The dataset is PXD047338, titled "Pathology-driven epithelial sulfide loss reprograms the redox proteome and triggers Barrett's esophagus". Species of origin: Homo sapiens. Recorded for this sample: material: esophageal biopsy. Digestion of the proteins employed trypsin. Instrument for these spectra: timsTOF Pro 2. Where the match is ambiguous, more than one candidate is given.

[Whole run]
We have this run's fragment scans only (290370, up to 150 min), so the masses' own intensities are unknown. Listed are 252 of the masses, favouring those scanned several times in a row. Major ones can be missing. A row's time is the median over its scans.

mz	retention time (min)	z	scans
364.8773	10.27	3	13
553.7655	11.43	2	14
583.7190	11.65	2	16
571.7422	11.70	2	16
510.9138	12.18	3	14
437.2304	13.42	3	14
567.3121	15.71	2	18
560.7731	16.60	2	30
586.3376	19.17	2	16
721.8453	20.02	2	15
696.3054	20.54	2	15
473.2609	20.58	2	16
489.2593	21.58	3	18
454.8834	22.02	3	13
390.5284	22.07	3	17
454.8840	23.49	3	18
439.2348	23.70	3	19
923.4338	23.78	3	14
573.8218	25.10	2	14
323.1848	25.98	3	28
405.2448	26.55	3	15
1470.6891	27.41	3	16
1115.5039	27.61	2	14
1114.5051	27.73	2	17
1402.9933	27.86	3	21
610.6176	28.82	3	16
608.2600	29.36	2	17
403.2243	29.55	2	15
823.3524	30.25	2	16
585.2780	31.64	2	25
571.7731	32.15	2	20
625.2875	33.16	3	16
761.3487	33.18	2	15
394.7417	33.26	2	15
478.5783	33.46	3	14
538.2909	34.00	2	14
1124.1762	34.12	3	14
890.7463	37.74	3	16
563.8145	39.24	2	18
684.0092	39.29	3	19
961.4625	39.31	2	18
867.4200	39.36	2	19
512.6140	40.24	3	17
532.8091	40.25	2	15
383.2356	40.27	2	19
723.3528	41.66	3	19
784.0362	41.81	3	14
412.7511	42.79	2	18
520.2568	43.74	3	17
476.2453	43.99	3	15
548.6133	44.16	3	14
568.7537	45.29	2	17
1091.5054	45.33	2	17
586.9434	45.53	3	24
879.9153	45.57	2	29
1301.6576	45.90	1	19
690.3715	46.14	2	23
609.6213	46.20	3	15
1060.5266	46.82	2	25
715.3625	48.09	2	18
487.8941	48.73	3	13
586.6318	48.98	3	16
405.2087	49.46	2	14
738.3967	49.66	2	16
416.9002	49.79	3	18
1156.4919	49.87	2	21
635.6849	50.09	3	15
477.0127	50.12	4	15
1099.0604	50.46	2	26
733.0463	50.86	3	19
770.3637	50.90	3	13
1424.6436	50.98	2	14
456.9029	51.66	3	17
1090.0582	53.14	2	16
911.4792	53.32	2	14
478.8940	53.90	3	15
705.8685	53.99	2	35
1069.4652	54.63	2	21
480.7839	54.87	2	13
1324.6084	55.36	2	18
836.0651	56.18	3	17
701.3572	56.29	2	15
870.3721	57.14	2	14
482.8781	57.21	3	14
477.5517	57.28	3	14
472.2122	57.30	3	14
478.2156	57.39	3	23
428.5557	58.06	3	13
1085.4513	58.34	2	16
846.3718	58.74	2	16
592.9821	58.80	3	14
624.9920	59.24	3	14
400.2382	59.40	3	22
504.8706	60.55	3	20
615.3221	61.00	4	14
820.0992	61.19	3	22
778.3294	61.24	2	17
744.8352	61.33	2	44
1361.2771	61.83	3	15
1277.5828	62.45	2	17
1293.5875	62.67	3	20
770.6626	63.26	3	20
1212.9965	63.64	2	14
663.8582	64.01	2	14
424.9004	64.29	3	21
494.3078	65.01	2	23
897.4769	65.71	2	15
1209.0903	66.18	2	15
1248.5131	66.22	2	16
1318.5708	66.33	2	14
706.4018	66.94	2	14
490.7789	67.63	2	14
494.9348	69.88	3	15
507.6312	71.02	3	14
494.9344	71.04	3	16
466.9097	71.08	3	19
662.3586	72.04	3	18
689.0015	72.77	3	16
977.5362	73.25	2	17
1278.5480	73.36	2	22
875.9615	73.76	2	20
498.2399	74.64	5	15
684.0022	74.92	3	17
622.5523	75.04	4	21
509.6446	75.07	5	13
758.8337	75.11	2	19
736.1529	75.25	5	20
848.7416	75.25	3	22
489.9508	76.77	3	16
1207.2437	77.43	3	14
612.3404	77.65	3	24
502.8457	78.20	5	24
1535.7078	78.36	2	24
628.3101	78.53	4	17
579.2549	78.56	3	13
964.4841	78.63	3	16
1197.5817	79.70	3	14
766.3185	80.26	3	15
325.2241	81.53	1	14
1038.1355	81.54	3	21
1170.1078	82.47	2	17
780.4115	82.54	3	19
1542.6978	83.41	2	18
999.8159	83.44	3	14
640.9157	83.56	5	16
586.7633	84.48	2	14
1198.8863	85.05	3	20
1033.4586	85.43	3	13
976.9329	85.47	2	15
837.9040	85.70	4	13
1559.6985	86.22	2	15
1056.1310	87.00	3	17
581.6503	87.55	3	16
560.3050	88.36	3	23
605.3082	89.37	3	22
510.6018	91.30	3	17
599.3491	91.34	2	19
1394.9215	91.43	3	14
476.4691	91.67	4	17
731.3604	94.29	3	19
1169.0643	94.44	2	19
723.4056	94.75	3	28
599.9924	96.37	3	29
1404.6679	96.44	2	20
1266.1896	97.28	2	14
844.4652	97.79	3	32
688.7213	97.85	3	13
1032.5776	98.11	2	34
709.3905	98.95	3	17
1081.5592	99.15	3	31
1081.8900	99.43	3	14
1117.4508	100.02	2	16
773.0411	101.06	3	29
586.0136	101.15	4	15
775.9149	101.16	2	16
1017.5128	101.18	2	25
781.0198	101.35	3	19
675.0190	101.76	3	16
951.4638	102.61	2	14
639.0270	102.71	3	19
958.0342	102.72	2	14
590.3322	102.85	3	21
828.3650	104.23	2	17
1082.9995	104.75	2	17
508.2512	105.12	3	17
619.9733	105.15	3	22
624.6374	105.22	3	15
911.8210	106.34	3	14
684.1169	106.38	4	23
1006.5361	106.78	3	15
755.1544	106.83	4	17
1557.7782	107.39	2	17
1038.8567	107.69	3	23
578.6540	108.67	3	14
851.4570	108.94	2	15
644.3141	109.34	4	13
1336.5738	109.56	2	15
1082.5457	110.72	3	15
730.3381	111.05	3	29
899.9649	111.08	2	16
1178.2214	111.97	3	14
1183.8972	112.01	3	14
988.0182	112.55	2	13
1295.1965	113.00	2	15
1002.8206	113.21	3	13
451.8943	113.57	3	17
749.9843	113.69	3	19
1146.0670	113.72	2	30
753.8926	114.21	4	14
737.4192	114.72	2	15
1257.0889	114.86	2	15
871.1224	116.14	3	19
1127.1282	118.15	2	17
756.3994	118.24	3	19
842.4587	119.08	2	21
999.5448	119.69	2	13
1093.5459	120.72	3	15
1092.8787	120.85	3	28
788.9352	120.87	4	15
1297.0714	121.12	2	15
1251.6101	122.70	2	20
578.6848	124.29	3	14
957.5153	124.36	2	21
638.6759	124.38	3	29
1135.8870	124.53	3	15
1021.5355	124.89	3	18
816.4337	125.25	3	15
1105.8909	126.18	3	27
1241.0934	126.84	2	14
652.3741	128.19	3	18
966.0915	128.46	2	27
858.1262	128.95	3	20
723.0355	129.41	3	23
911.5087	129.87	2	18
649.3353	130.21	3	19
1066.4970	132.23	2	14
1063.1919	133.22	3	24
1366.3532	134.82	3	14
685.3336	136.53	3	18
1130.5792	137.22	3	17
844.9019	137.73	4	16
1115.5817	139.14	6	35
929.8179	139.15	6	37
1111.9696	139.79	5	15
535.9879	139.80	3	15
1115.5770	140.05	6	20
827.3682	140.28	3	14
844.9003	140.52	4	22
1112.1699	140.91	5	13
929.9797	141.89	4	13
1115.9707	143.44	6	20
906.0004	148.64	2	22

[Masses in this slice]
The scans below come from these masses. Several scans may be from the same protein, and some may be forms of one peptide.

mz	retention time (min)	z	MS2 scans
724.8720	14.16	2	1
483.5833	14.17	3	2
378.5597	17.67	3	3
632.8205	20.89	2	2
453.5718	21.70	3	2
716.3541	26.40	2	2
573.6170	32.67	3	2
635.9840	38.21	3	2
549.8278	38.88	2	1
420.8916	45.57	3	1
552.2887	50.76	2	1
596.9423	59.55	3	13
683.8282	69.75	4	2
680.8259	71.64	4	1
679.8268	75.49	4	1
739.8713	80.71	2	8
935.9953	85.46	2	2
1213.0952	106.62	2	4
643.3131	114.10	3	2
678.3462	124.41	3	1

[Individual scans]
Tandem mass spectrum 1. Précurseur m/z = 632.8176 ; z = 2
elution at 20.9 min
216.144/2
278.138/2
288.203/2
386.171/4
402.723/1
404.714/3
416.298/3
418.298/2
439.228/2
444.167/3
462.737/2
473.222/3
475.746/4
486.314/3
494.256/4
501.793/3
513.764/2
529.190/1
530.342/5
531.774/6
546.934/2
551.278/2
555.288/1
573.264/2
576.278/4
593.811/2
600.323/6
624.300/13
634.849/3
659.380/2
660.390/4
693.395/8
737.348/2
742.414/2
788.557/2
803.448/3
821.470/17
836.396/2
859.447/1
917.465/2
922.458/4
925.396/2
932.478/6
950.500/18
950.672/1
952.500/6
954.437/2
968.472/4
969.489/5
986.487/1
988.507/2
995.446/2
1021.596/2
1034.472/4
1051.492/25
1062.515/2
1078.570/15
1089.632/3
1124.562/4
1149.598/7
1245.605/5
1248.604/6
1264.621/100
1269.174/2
Call: DAQEQYNKLR
ID confidence: very strong, 99%
Source protein: Protein diaphanous homolog 1 (DIAPH1, O60610)
Fragment assignments:
288.20  y2
402.72  y6-NH3²⁺
416.30  y3
444.17  b4
530.34  y4
624.30  precursor-NH3²⁺
693.40  y5
821.47  y6
932.48  y7-H2O
950.50  y7
1078.57  y8
1149.60  y9
1264.62  precursor

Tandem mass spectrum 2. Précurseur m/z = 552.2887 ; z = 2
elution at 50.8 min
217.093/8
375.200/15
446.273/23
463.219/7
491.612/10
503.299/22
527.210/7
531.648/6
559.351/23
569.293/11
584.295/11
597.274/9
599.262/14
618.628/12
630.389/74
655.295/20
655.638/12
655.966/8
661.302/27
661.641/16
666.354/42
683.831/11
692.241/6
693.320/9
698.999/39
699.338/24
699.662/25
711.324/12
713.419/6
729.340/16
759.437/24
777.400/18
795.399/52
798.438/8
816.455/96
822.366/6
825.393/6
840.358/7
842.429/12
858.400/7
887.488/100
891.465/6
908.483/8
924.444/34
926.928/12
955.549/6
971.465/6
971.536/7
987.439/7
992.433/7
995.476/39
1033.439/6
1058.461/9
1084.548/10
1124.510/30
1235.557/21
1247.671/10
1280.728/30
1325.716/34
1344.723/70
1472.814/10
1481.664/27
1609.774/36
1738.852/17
Call: SEAGEALSALR
ID confidence: very strong, 99%
Source protein: BICD family-like cargo adapter 2 (BICDL2, A1A5D9)
Fragment assignments:
446.27  y4
527.21  b6-H2O
559.35  y5
630.39  y6
759.44  y7
798.44  y8-H2O
816.46  y8
887.49  y9

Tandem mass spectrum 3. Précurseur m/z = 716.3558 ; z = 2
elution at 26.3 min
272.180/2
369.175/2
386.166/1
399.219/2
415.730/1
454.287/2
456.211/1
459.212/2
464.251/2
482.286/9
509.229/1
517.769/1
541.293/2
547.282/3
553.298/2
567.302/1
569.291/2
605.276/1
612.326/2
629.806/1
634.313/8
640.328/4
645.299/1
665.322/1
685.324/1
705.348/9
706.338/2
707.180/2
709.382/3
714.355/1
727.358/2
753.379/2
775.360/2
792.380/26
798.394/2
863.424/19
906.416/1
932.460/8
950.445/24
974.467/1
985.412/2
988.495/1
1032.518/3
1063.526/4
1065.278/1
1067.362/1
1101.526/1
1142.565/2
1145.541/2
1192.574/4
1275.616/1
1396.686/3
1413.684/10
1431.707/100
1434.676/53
Call: [Gln->pyro-Glu]-QKELSASASSSTPR
ID confidence: very strong, 99%
Source protein: BICD family-like cargo adapter 2 (BICDL2, A1A5D9)
Fragment assignments:
369.18  b3
464.25  b4-H2O
541.29  a5
547.28  y5
569.29  b5
634.31  y6
640.33  b6
705.35  y7
727.36  b7
775.36  y8-NH3
792.38  y8
798.39  b8
863.42  y9
950.45  y10
1063.53  y11
1192.57  y12
1431.71  precursor

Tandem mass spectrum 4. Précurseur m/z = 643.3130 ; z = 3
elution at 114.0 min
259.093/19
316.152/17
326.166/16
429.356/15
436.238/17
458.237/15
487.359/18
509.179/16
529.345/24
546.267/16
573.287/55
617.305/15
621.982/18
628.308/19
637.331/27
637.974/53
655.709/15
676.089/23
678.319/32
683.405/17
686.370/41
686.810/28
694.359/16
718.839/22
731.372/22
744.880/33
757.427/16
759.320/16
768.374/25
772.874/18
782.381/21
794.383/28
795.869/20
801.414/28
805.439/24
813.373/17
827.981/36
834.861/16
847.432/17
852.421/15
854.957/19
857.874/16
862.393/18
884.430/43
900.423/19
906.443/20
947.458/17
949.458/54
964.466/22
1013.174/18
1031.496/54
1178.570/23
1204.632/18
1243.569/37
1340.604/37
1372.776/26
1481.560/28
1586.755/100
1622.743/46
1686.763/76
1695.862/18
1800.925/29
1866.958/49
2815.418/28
Call: KLSVEEFFM[Oxidation]DLHNFR
ID confidence: strong, 90%
Source protein: Protein diaphanous homolog 1 (DIAPH1, O60610)
Fragment assignments:
436.24  y3
573.29  y4
621.98  precursor-CH4SO³⁺
678.32  b11²⁺
686.37  b6
801.41  y6
834.86  y13-H2O²⁺
884.43  y7-CH4SO
900.42  y14²⁺
964.47  precursor²⁺
1178.57  y9-CH4SO
1686.76  y13

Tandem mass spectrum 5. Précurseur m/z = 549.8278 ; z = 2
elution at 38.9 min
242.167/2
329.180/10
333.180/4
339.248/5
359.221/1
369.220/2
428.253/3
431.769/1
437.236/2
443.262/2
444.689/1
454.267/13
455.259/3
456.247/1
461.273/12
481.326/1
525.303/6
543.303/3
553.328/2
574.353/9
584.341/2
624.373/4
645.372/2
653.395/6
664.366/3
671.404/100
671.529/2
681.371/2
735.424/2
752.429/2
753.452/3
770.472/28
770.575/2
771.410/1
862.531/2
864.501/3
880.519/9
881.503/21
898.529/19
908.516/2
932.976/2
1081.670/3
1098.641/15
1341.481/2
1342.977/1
Call: EAKVRPSRR
ID confidence: moderate, 65%
Source protein: Fibrosin-1-like protein (FBRSL1, Q9HCM7), if the peptide is right
Fragment assignments:
329.18  b3
428.25  b4
481.33  internal KVRP
584.34  b5
653.40  y5-H2O
664.37  b6-NH3
671.40  y5
753.45  y6-NH3
770.47  y6
1098.64  precursor

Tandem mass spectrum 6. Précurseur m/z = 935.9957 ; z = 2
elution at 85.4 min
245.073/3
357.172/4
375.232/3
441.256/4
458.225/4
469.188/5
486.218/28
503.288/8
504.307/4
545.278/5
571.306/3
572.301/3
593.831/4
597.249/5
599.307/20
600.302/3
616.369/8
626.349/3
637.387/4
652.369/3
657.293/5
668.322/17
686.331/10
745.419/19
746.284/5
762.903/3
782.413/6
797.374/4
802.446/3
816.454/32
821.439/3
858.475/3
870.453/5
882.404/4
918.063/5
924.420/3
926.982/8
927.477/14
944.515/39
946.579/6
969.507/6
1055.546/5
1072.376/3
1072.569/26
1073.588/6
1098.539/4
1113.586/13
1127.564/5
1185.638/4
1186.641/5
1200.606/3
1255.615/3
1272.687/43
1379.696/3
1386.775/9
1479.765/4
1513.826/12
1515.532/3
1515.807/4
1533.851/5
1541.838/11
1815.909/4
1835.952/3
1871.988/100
Call: LQDEISLQQAELQSLR
ID confidence: very strong, 99%
Source protein: BICD family-like cargo adapter 2 (BICDL2, A1A5D9)
Fragment assignments:
357.17  b3
375.23  y3
458.23  a4
469.19  b4-NH3
486.22  b4
503.29  y4
571.31  a5
599.31  b5
616.37  y5
668.32  b6-H2O
686.33  b6
745.42  y6
816.45  y7
870.45  y15-H2O²⁺
926.98  precursor-H2O²⁺
927.48  b8
944.52  y8
1055.55  b9
1072.57  y9
1185.64  y10
1186.64  y10 13C
1255.62  b11
1272.69  y11

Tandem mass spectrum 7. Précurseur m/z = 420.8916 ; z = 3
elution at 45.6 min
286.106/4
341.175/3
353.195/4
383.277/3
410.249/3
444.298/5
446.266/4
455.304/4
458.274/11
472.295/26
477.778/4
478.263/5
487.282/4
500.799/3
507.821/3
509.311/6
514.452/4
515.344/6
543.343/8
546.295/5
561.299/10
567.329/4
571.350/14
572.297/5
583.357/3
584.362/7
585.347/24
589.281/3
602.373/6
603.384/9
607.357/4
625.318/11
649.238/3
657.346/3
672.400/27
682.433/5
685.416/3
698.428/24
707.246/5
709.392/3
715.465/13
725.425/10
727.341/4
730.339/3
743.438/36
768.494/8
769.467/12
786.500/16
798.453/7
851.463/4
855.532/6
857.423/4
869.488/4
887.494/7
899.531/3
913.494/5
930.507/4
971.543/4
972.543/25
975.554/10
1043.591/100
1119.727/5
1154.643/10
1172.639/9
Call: SEAGEALSALRR at M+1
ID confidence: very strong, 99%
Source protein: BICD family-like cargo adapter 2 (BICDL2, A1A5D9)
Fragment assignments:
444.30  y3
458.27  y8²⁺
477.78  y9-H2O²⁺
478.26  y9-NH3²⁺
515.34  y4
584.36  y5-H2O
585.35  y5-NH3
602.37  y5
698.43  y6-NH3
715.47  y6
768.49  y7-H2O
769.47  y7-NH3
786.50  y7
972.54  y9
1043.59  y10
1154.64  y11-H2O
1172.64  y11

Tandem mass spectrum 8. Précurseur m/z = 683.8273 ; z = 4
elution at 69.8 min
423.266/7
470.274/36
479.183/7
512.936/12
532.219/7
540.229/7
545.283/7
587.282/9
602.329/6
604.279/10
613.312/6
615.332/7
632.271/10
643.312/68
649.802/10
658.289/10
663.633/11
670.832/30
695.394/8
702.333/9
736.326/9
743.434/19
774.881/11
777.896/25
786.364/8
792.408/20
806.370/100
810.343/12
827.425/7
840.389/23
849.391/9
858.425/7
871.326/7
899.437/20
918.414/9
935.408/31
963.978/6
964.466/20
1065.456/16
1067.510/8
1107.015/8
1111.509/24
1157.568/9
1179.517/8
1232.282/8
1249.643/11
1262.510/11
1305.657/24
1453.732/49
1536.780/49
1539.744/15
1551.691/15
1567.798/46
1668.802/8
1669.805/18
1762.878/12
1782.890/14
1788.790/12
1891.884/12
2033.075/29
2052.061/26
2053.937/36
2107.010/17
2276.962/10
Call: TKPIW[Oxidation]TRNPDDITNEEYGEFYK
ID confidence: very weak, 25%
Not ruled out: TKPIWTRNP[Oxidation]DDITNEEYGEFYK (very weak, 5%); TKP[Oxidation]IWTRNPDDITNEEYGEFYK (very weak, 5%)
Source protein: Heat shock protein HSP 90-alpha (HSP90AA1, P07900), if the peptide is right
Fragment assignments (first sequence):
423.27  b4-NH3
613.31  b10²⁺
643.31  y5
670.83  b11²⁺
777.90  b13²⁺
806.37  y6
899.44  b15²⁺
935.41  y7
1262.51  y10-NH3
1453.73  b12
1536.78  b13-H2O
1668.80  b14

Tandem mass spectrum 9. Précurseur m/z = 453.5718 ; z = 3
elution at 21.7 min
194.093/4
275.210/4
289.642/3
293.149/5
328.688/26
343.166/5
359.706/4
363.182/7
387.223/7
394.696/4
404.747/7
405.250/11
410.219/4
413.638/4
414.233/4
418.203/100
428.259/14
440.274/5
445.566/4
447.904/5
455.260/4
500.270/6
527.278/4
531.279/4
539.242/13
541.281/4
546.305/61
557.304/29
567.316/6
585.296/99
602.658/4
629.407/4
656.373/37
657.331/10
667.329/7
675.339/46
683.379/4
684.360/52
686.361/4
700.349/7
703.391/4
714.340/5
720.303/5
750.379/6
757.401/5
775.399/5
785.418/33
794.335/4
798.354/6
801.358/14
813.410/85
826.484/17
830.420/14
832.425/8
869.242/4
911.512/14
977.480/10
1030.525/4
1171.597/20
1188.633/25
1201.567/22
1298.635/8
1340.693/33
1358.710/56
Call: GLREEVEKGEGR
ID confidence: strong, 90%
Source protein: BICD family-like cargo adapter 2 (BICDL2, A1A5D9)
Fragment assignments:
293.15  b5²⁺
343.17  y3-H2O
414.23  internal VEKG
418.20  y4
447.90  precursor-NH3³⁺
546.31  y5
557.30  a5
585.30  b5
656.37  a6
657.33  y6-H2O
667.33  b6-NH3
675.34  y6
684.36  b6
813.41  b7

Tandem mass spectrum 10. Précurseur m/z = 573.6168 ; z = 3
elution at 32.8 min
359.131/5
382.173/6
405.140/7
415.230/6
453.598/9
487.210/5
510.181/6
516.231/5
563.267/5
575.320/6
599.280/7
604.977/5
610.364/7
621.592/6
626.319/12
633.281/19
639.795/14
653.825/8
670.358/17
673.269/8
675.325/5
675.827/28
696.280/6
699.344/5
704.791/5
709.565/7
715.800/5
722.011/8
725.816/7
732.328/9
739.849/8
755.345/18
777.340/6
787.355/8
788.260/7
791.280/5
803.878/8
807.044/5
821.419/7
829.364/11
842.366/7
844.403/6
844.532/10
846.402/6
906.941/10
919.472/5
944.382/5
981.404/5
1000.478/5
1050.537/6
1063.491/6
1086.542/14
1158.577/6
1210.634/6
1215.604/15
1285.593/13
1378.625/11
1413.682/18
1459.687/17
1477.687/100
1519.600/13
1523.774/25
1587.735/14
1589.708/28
Call: LQQAQEM[Oxidation]LKEAEER
ID confidence: strong, 90%
Source protein: Alpha-taxilin (TXLNA, P40222)
Fragment assignments:
405.14  internal QEM[Oxidation]
487.21  y4-NH3
633.28  y5
639.80  y10²⁺
675.33  y11²⁺
699.34  b12-H2O²⁺
1086.54  b9
1215.60  b10
1413.68  y12-CH4SO
1459.69  y12-H2O
1477.69  y12
1587.74  y13-H2O

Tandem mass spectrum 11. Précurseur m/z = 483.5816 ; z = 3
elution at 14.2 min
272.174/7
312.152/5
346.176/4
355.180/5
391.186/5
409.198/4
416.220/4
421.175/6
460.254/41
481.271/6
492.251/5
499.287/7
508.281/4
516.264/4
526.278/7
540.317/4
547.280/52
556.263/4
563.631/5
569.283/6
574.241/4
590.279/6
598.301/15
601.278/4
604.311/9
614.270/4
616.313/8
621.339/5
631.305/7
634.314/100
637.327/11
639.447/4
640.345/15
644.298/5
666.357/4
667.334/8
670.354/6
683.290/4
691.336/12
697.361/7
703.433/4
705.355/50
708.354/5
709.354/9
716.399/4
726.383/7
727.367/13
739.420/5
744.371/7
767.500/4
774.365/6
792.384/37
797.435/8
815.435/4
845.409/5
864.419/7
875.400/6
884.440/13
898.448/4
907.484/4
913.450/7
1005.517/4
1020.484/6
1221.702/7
Relative to scan 3, the neutral mass is about 17.03 Da heavier. Recurring here: scan 3's y5, y6, y7 and y8. Moved by the same mass: scan 3's b8 to 815.44.
Call: QKELSASASSSTPR
ID confidence: very strong, 99%
Source protein: BICD family-like cargo adapter 2 (BICDL2, A1A5D9)
Fragment assignments:
272.17  y2
460.25  y4
481.27  b4-H2O
499.29  b4
547.28  y5
569.28  b5-NH3
616.31  y6-H2O
634.31  y6
705.36  y7
726.38  b7-H2O
727.37  b7-NH3
774.37  y8-H2O
792.38  y8
815.44  b8
845.41  y9-H2O
884.44  b9-H2O

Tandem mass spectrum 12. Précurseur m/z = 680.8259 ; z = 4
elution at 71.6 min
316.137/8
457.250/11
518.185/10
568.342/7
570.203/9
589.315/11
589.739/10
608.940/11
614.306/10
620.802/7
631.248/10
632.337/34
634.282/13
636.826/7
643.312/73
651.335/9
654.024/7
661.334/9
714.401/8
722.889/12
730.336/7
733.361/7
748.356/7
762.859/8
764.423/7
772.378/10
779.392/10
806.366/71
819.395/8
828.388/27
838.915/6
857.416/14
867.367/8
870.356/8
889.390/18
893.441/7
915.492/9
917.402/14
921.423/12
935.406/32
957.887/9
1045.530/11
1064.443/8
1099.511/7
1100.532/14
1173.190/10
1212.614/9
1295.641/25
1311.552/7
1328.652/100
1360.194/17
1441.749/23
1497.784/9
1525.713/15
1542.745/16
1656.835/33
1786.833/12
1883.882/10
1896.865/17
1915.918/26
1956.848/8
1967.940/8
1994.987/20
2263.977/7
Call: TKPIW[Trp->Kynurenin]TRNPDDITNEEYGEFYK
ID confidence: very weak, 25%
Source protein: Heat shock protein HSP 90-alpha (HSP90AA1, P07900), if the peptide is right
Fragment assignments:
457.25  y3
643.31  y5
806.37  y6
893.44  b15²⁺
917.40  y15²⁺
935.41  y7
1064.44  y8
1328.65  b11
1441.75  b12
1656.84  b14
2263.98  y18-NH3

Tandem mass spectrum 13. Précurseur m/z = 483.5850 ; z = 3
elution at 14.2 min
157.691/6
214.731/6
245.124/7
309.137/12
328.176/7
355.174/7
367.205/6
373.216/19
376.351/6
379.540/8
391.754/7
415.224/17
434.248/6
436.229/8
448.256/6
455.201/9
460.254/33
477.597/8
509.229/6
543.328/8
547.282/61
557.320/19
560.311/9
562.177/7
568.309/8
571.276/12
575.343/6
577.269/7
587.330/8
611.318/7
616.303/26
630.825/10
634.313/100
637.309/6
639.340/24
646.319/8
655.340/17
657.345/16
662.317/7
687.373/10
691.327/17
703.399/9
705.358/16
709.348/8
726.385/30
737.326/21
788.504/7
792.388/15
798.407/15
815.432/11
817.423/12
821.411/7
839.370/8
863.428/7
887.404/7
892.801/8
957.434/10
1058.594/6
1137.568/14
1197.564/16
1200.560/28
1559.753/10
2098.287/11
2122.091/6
The same precursor as scan 11 and at about the same time. Recurring here: that scan's b8, y4, y5, y6, y7 and y8.
Call: QKELSASASSSTPR
ID confidence: very strong, 99%
Source protein: BICD family-like cargo adapter 2 (BICDL2, A1A5D9)
Fragment assignments:
373.22  y3
460.25  y4
547.28  y5
568.31  b5-H2O
616.30  y6-H2O
634.31  y6
639.34  b6-H2O
657.35  b6
705.36  y7
726.39  b7-H2O
792.39  y8
798.41  b8-NH3
815.43  b8
863.43  y9

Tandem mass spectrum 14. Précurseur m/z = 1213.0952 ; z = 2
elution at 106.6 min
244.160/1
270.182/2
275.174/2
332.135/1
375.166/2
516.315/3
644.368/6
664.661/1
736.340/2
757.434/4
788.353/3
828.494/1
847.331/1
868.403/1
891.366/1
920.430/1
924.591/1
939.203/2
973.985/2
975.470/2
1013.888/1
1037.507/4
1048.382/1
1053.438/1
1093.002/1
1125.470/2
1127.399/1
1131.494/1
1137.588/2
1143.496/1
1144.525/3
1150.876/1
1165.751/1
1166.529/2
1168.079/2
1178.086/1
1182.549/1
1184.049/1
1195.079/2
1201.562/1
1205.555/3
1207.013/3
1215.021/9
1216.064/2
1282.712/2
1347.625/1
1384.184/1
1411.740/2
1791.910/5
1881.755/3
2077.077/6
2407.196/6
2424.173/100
Call: DSFLGGGPGPEEPEDLALQLQQK
ID confidence: strong, 90%
Source protein: BICD family-like cargo adapter 2 (BICDL2, A1A5D9)
Fragment assignments:
275.17  y2
516.32  y4
644.37  y5
788.35  b9
828.49  y7
1125.47  b12-H2O
1143.50  b12
1282.71  y11
1411.74  y12
1791.91  y16

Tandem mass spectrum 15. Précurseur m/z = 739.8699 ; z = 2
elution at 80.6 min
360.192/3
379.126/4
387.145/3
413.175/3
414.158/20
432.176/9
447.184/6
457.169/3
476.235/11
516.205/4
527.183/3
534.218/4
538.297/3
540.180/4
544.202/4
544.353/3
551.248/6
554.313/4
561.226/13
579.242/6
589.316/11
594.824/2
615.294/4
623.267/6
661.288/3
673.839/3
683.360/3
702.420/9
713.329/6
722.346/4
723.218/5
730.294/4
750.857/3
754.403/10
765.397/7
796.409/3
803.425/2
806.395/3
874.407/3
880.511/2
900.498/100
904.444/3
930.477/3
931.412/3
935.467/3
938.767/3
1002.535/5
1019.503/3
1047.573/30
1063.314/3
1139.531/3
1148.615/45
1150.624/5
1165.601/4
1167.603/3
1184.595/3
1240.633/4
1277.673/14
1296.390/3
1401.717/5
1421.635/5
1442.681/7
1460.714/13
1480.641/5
Call: NSETFPTILEEAK
ID confidence: very strong, 99%
Source protein: Protein diaphanous homolog 1 (DIAPH1, O60610)
Fragment assignments:
414.16  b4-H2O
432.18  b4
476.24  y4
551.25  a5
561.23  b5-H2O
579.24  b5
589.32  y5
673.84  y12-H2O²⁺
683.36  internal PTILEE
900.50  y8
1047.57  y9
1148.62  y10
1277.67  y11

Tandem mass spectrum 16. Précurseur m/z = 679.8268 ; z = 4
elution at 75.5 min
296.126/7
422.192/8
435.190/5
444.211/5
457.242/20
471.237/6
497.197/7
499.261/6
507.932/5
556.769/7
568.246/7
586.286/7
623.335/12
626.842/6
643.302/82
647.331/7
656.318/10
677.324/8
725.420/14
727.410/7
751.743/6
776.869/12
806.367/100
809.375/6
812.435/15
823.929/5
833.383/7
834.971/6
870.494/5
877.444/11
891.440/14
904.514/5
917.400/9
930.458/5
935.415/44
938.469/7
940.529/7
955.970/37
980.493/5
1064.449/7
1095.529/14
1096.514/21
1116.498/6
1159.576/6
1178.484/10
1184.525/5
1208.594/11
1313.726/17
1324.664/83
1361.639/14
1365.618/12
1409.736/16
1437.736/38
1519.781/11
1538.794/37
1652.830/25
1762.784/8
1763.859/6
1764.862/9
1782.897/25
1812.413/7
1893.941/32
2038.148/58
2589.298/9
Call: TKPIWTRNPDDITNEEYGEFYK
ID confidence: very strong, 99%
Source protein: Heat shock protein HSP 90-alpha (HSP90AA1, P07900)
Fragment assignments:
457.24  y3
497.20  internal YGEF
586.29  y4
643.30  y5
727.41  b6
806.37  y6
891.44  b15²⁺
917.40  y15²⁺
935.42  y7
955.97  b16²⁺
1064.45  y8
1178.48  y9
1324.66  b11
1437.74  b12
1538.79  b13
1652.83  b14
1763.86  b15-H2O
1764.86  b15-NH3

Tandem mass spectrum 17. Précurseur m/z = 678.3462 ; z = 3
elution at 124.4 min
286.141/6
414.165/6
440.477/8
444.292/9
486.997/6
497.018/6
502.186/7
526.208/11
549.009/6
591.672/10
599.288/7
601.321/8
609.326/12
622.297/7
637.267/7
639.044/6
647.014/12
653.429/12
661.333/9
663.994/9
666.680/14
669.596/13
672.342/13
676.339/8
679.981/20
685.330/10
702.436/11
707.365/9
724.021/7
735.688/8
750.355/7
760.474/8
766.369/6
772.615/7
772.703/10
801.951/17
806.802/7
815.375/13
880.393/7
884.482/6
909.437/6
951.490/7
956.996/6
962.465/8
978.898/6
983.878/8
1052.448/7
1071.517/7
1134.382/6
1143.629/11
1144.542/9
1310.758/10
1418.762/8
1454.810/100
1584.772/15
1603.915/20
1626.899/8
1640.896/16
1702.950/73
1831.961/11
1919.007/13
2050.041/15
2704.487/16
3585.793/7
Against scan 15, this peptide measures about 554.29 Da heavier. Shifted by that mass: scan 15's y5 to 1143.63 (y10 here), y8 to 1454.81 (y13 here), y11 to 1831.96 (y16 here).
Call: NSETFPTILEEAKELVGR
ID confidence: strong, 90%
Source protein: Protein diaphanous homolog 1 (DIAPH1, O60610)
Fragment assignments:
414.17  b4-H2O
444.29  y4
672.34  precursor-H2O³⁺
884.48  y8-NH3
951.49  y17-NH3²⁺
1143.63  y10
1454.81  y13
1702.95  y15
1831.96  y16
1919.01  y17

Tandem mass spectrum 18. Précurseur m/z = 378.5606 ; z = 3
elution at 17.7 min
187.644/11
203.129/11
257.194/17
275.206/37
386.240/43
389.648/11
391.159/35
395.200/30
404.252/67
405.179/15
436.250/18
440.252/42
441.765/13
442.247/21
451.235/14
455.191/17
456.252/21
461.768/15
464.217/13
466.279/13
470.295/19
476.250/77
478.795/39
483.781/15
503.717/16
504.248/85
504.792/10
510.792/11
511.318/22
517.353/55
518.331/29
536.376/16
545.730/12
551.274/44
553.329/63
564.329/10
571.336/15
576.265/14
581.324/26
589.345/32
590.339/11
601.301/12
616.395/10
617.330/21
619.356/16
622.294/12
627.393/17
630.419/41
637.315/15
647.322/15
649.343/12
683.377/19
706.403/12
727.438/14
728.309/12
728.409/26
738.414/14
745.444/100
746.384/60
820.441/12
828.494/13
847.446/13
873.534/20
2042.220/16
Call: IM[Oxidation]KDILEKK
ID confidence: very strong, 99%
Source protein: Heat shock protein HSP 90-alpha (HSP90AA1, P07900)
Fragment assignments:
275.21  y2
386.24  y3-H2O
404.25  y3
440.25  b4-CH4SO
470.30  internal KDIL
476.25  a4
478.80  y8-CH4SO²⁺
504.25  b4
510.79  y8²⁺
617.33  b5
630.42  y5
727.44  y6-H2O
728.41  y6-NH3
745.44  y6
873.53  y7

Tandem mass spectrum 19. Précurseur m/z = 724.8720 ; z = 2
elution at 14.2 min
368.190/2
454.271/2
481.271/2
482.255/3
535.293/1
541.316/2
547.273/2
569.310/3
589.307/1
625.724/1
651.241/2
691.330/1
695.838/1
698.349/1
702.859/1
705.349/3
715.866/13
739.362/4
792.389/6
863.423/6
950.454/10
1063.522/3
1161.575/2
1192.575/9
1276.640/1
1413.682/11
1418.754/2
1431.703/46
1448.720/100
The same neutral mass as scan 13, at another charge and at about the same time. The peaks in common include scan 13's y5, y7, y8 and y9.
Call: QKELSASASSSTPR
ID confidence: very strong, 99%
Source protein: BICD family-like cargo adapter 2 (BICDL2, A1A5D9)
Fragment assignments:
368.19  b3-H2O
481.27  b4-H2O
482.26  b4-NH3
547.27  y5
705.35  y7
715.87  precursor-H2O²⁺
792.39  y8
863.42  y9
950.45  y10
1063.52  y11
1192.58  y12
1448.72  precursor

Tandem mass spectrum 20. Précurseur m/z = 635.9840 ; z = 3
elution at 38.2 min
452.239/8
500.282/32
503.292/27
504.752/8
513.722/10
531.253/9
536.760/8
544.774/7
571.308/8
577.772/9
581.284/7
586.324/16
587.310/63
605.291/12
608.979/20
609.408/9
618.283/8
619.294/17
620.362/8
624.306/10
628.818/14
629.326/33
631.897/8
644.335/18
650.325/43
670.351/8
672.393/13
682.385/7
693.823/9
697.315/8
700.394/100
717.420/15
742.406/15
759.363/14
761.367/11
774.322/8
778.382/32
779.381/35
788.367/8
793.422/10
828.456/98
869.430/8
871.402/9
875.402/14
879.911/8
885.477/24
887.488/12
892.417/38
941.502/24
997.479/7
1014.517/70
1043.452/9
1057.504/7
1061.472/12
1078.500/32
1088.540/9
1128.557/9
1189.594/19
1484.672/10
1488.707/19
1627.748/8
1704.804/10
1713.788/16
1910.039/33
Call: TRLESLQGENQM[Oxidation]LQSR
ID confidence: very strong, 99%
Source protein: BICD family-like cargo adapter 2 (BICDL2, A1A5D9)
Fragment assignments:
500.28  b4
503.29  y4
586.32  y5-CH4SO
587.31  b5
628.82  b11²⁺
650.33  y5
682.39  b6-H2O
693.82  b12-NH3²⁺
700.39  b6
759.36  y13-H2O²⁺
761.37  y6-NH3
778.38  y6
828.46  b7
875.40  y7-NH3
885.48  b8
892.42  y7
997.48  b9-NH3
1014.52  b9
1061.47  y9-NH3
1078.50  y9
1128.56  b10
1627.75  b14-NH3
Likely also present: AIM[Oxidation]AQLPQEQK, charge 2, m/z 636.83; its peaks: y5 629.33, y6 742.41, y8 941.50, y9 1088.54

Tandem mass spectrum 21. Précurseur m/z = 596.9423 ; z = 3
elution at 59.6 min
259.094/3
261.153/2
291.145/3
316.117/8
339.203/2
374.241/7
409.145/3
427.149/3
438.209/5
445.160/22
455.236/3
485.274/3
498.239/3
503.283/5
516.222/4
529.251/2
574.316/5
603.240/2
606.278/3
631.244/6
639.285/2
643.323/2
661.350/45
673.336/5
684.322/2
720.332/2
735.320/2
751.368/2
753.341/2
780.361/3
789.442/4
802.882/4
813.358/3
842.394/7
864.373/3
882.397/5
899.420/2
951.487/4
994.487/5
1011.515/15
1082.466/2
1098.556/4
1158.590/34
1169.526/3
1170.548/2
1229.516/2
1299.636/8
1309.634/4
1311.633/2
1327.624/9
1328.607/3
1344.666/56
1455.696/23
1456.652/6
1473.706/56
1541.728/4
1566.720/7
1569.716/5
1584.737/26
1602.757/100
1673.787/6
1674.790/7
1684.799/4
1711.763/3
Call: no peptide assigned

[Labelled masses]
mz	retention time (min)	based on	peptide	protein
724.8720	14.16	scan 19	QKELSASASSSTPR	BICDL2
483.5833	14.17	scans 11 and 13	QKELSASASSSTPR	BICDL2
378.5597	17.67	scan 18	IM[Oxidation]KDILEKK	HSP90AA1
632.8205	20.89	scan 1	DAQEQYNKLR	DIAPH1
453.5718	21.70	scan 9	GLREEVEKGEGR	BICDL2
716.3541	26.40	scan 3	[Gln->pyro-Glu]-QKELSASASSSTPR	BICDL2
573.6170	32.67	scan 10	LQQAQEM[Oxidation]LKEAEER	TXLNA
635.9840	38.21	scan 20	TRLESLQGENQM[Oxidation]LQSR	BICDL2
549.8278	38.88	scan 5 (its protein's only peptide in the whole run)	EAKVRPSRR (uncertain)	FBRSL1, if the peptide is right (rests on one peptide)
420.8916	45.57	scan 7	SEAGEALSALRR at M+1	BICDL2
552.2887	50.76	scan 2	SEAGEALSALR	BICDL2
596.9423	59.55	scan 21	unknown	-
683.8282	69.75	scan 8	TKPIW[Oxidation]TRNPDDITNEEYGEFYK (only a guess)	HSP90AA1, if the peptide is right
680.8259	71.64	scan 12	TKPIW[Trp->Kynurenin]TRNPDDITNEEYGEFYK (only a guess)	HSP90AA1, if the peptide is right
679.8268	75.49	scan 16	TKPIWTRNPDDITNEEYGEFYK	HSP90AA1
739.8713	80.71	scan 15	NSETFPTILEEAK	DIAPH1
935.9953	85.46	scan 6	LQDEISLQQAELQSLR	BICDL2
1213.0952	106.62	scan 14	DSFLGGGPGPEEPEDLALQLQQK	BICDL2
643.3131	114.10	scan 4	KLSVEEFFM[Oxidation]DLHNFR	DIAPH1
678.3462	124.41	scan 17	NSETFPTILEEAKELVGR	DIAPH1

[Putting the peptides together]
- Scans 1, 4, 15 and 17: 4 peptides of Protein diaphanous homolog 1 (DIAPH1, O60610). These scans cover residues 1096-1105, 1128-1142 and 1253-1270 of its 1272 residues.
- Scans 2, 3, 6, 7, 9, 11, 13, 14, 19 and 20: 7 peptides of BICD family-like cargo adapter 2 (BICDL2, A1A5D9). These scans cover residues 35-57, 197-212, 222-233, 260-271, 366-381 and 469-482 of its 508 residues.
- Scans 16 and 18: 2 peptides of Heat shock protein HSP 90-alpha (HSP90AA1, P07900). These scans cover residues 293-314 and 574-582 of its 732 residues. Scans 8 and 12 may belong here too.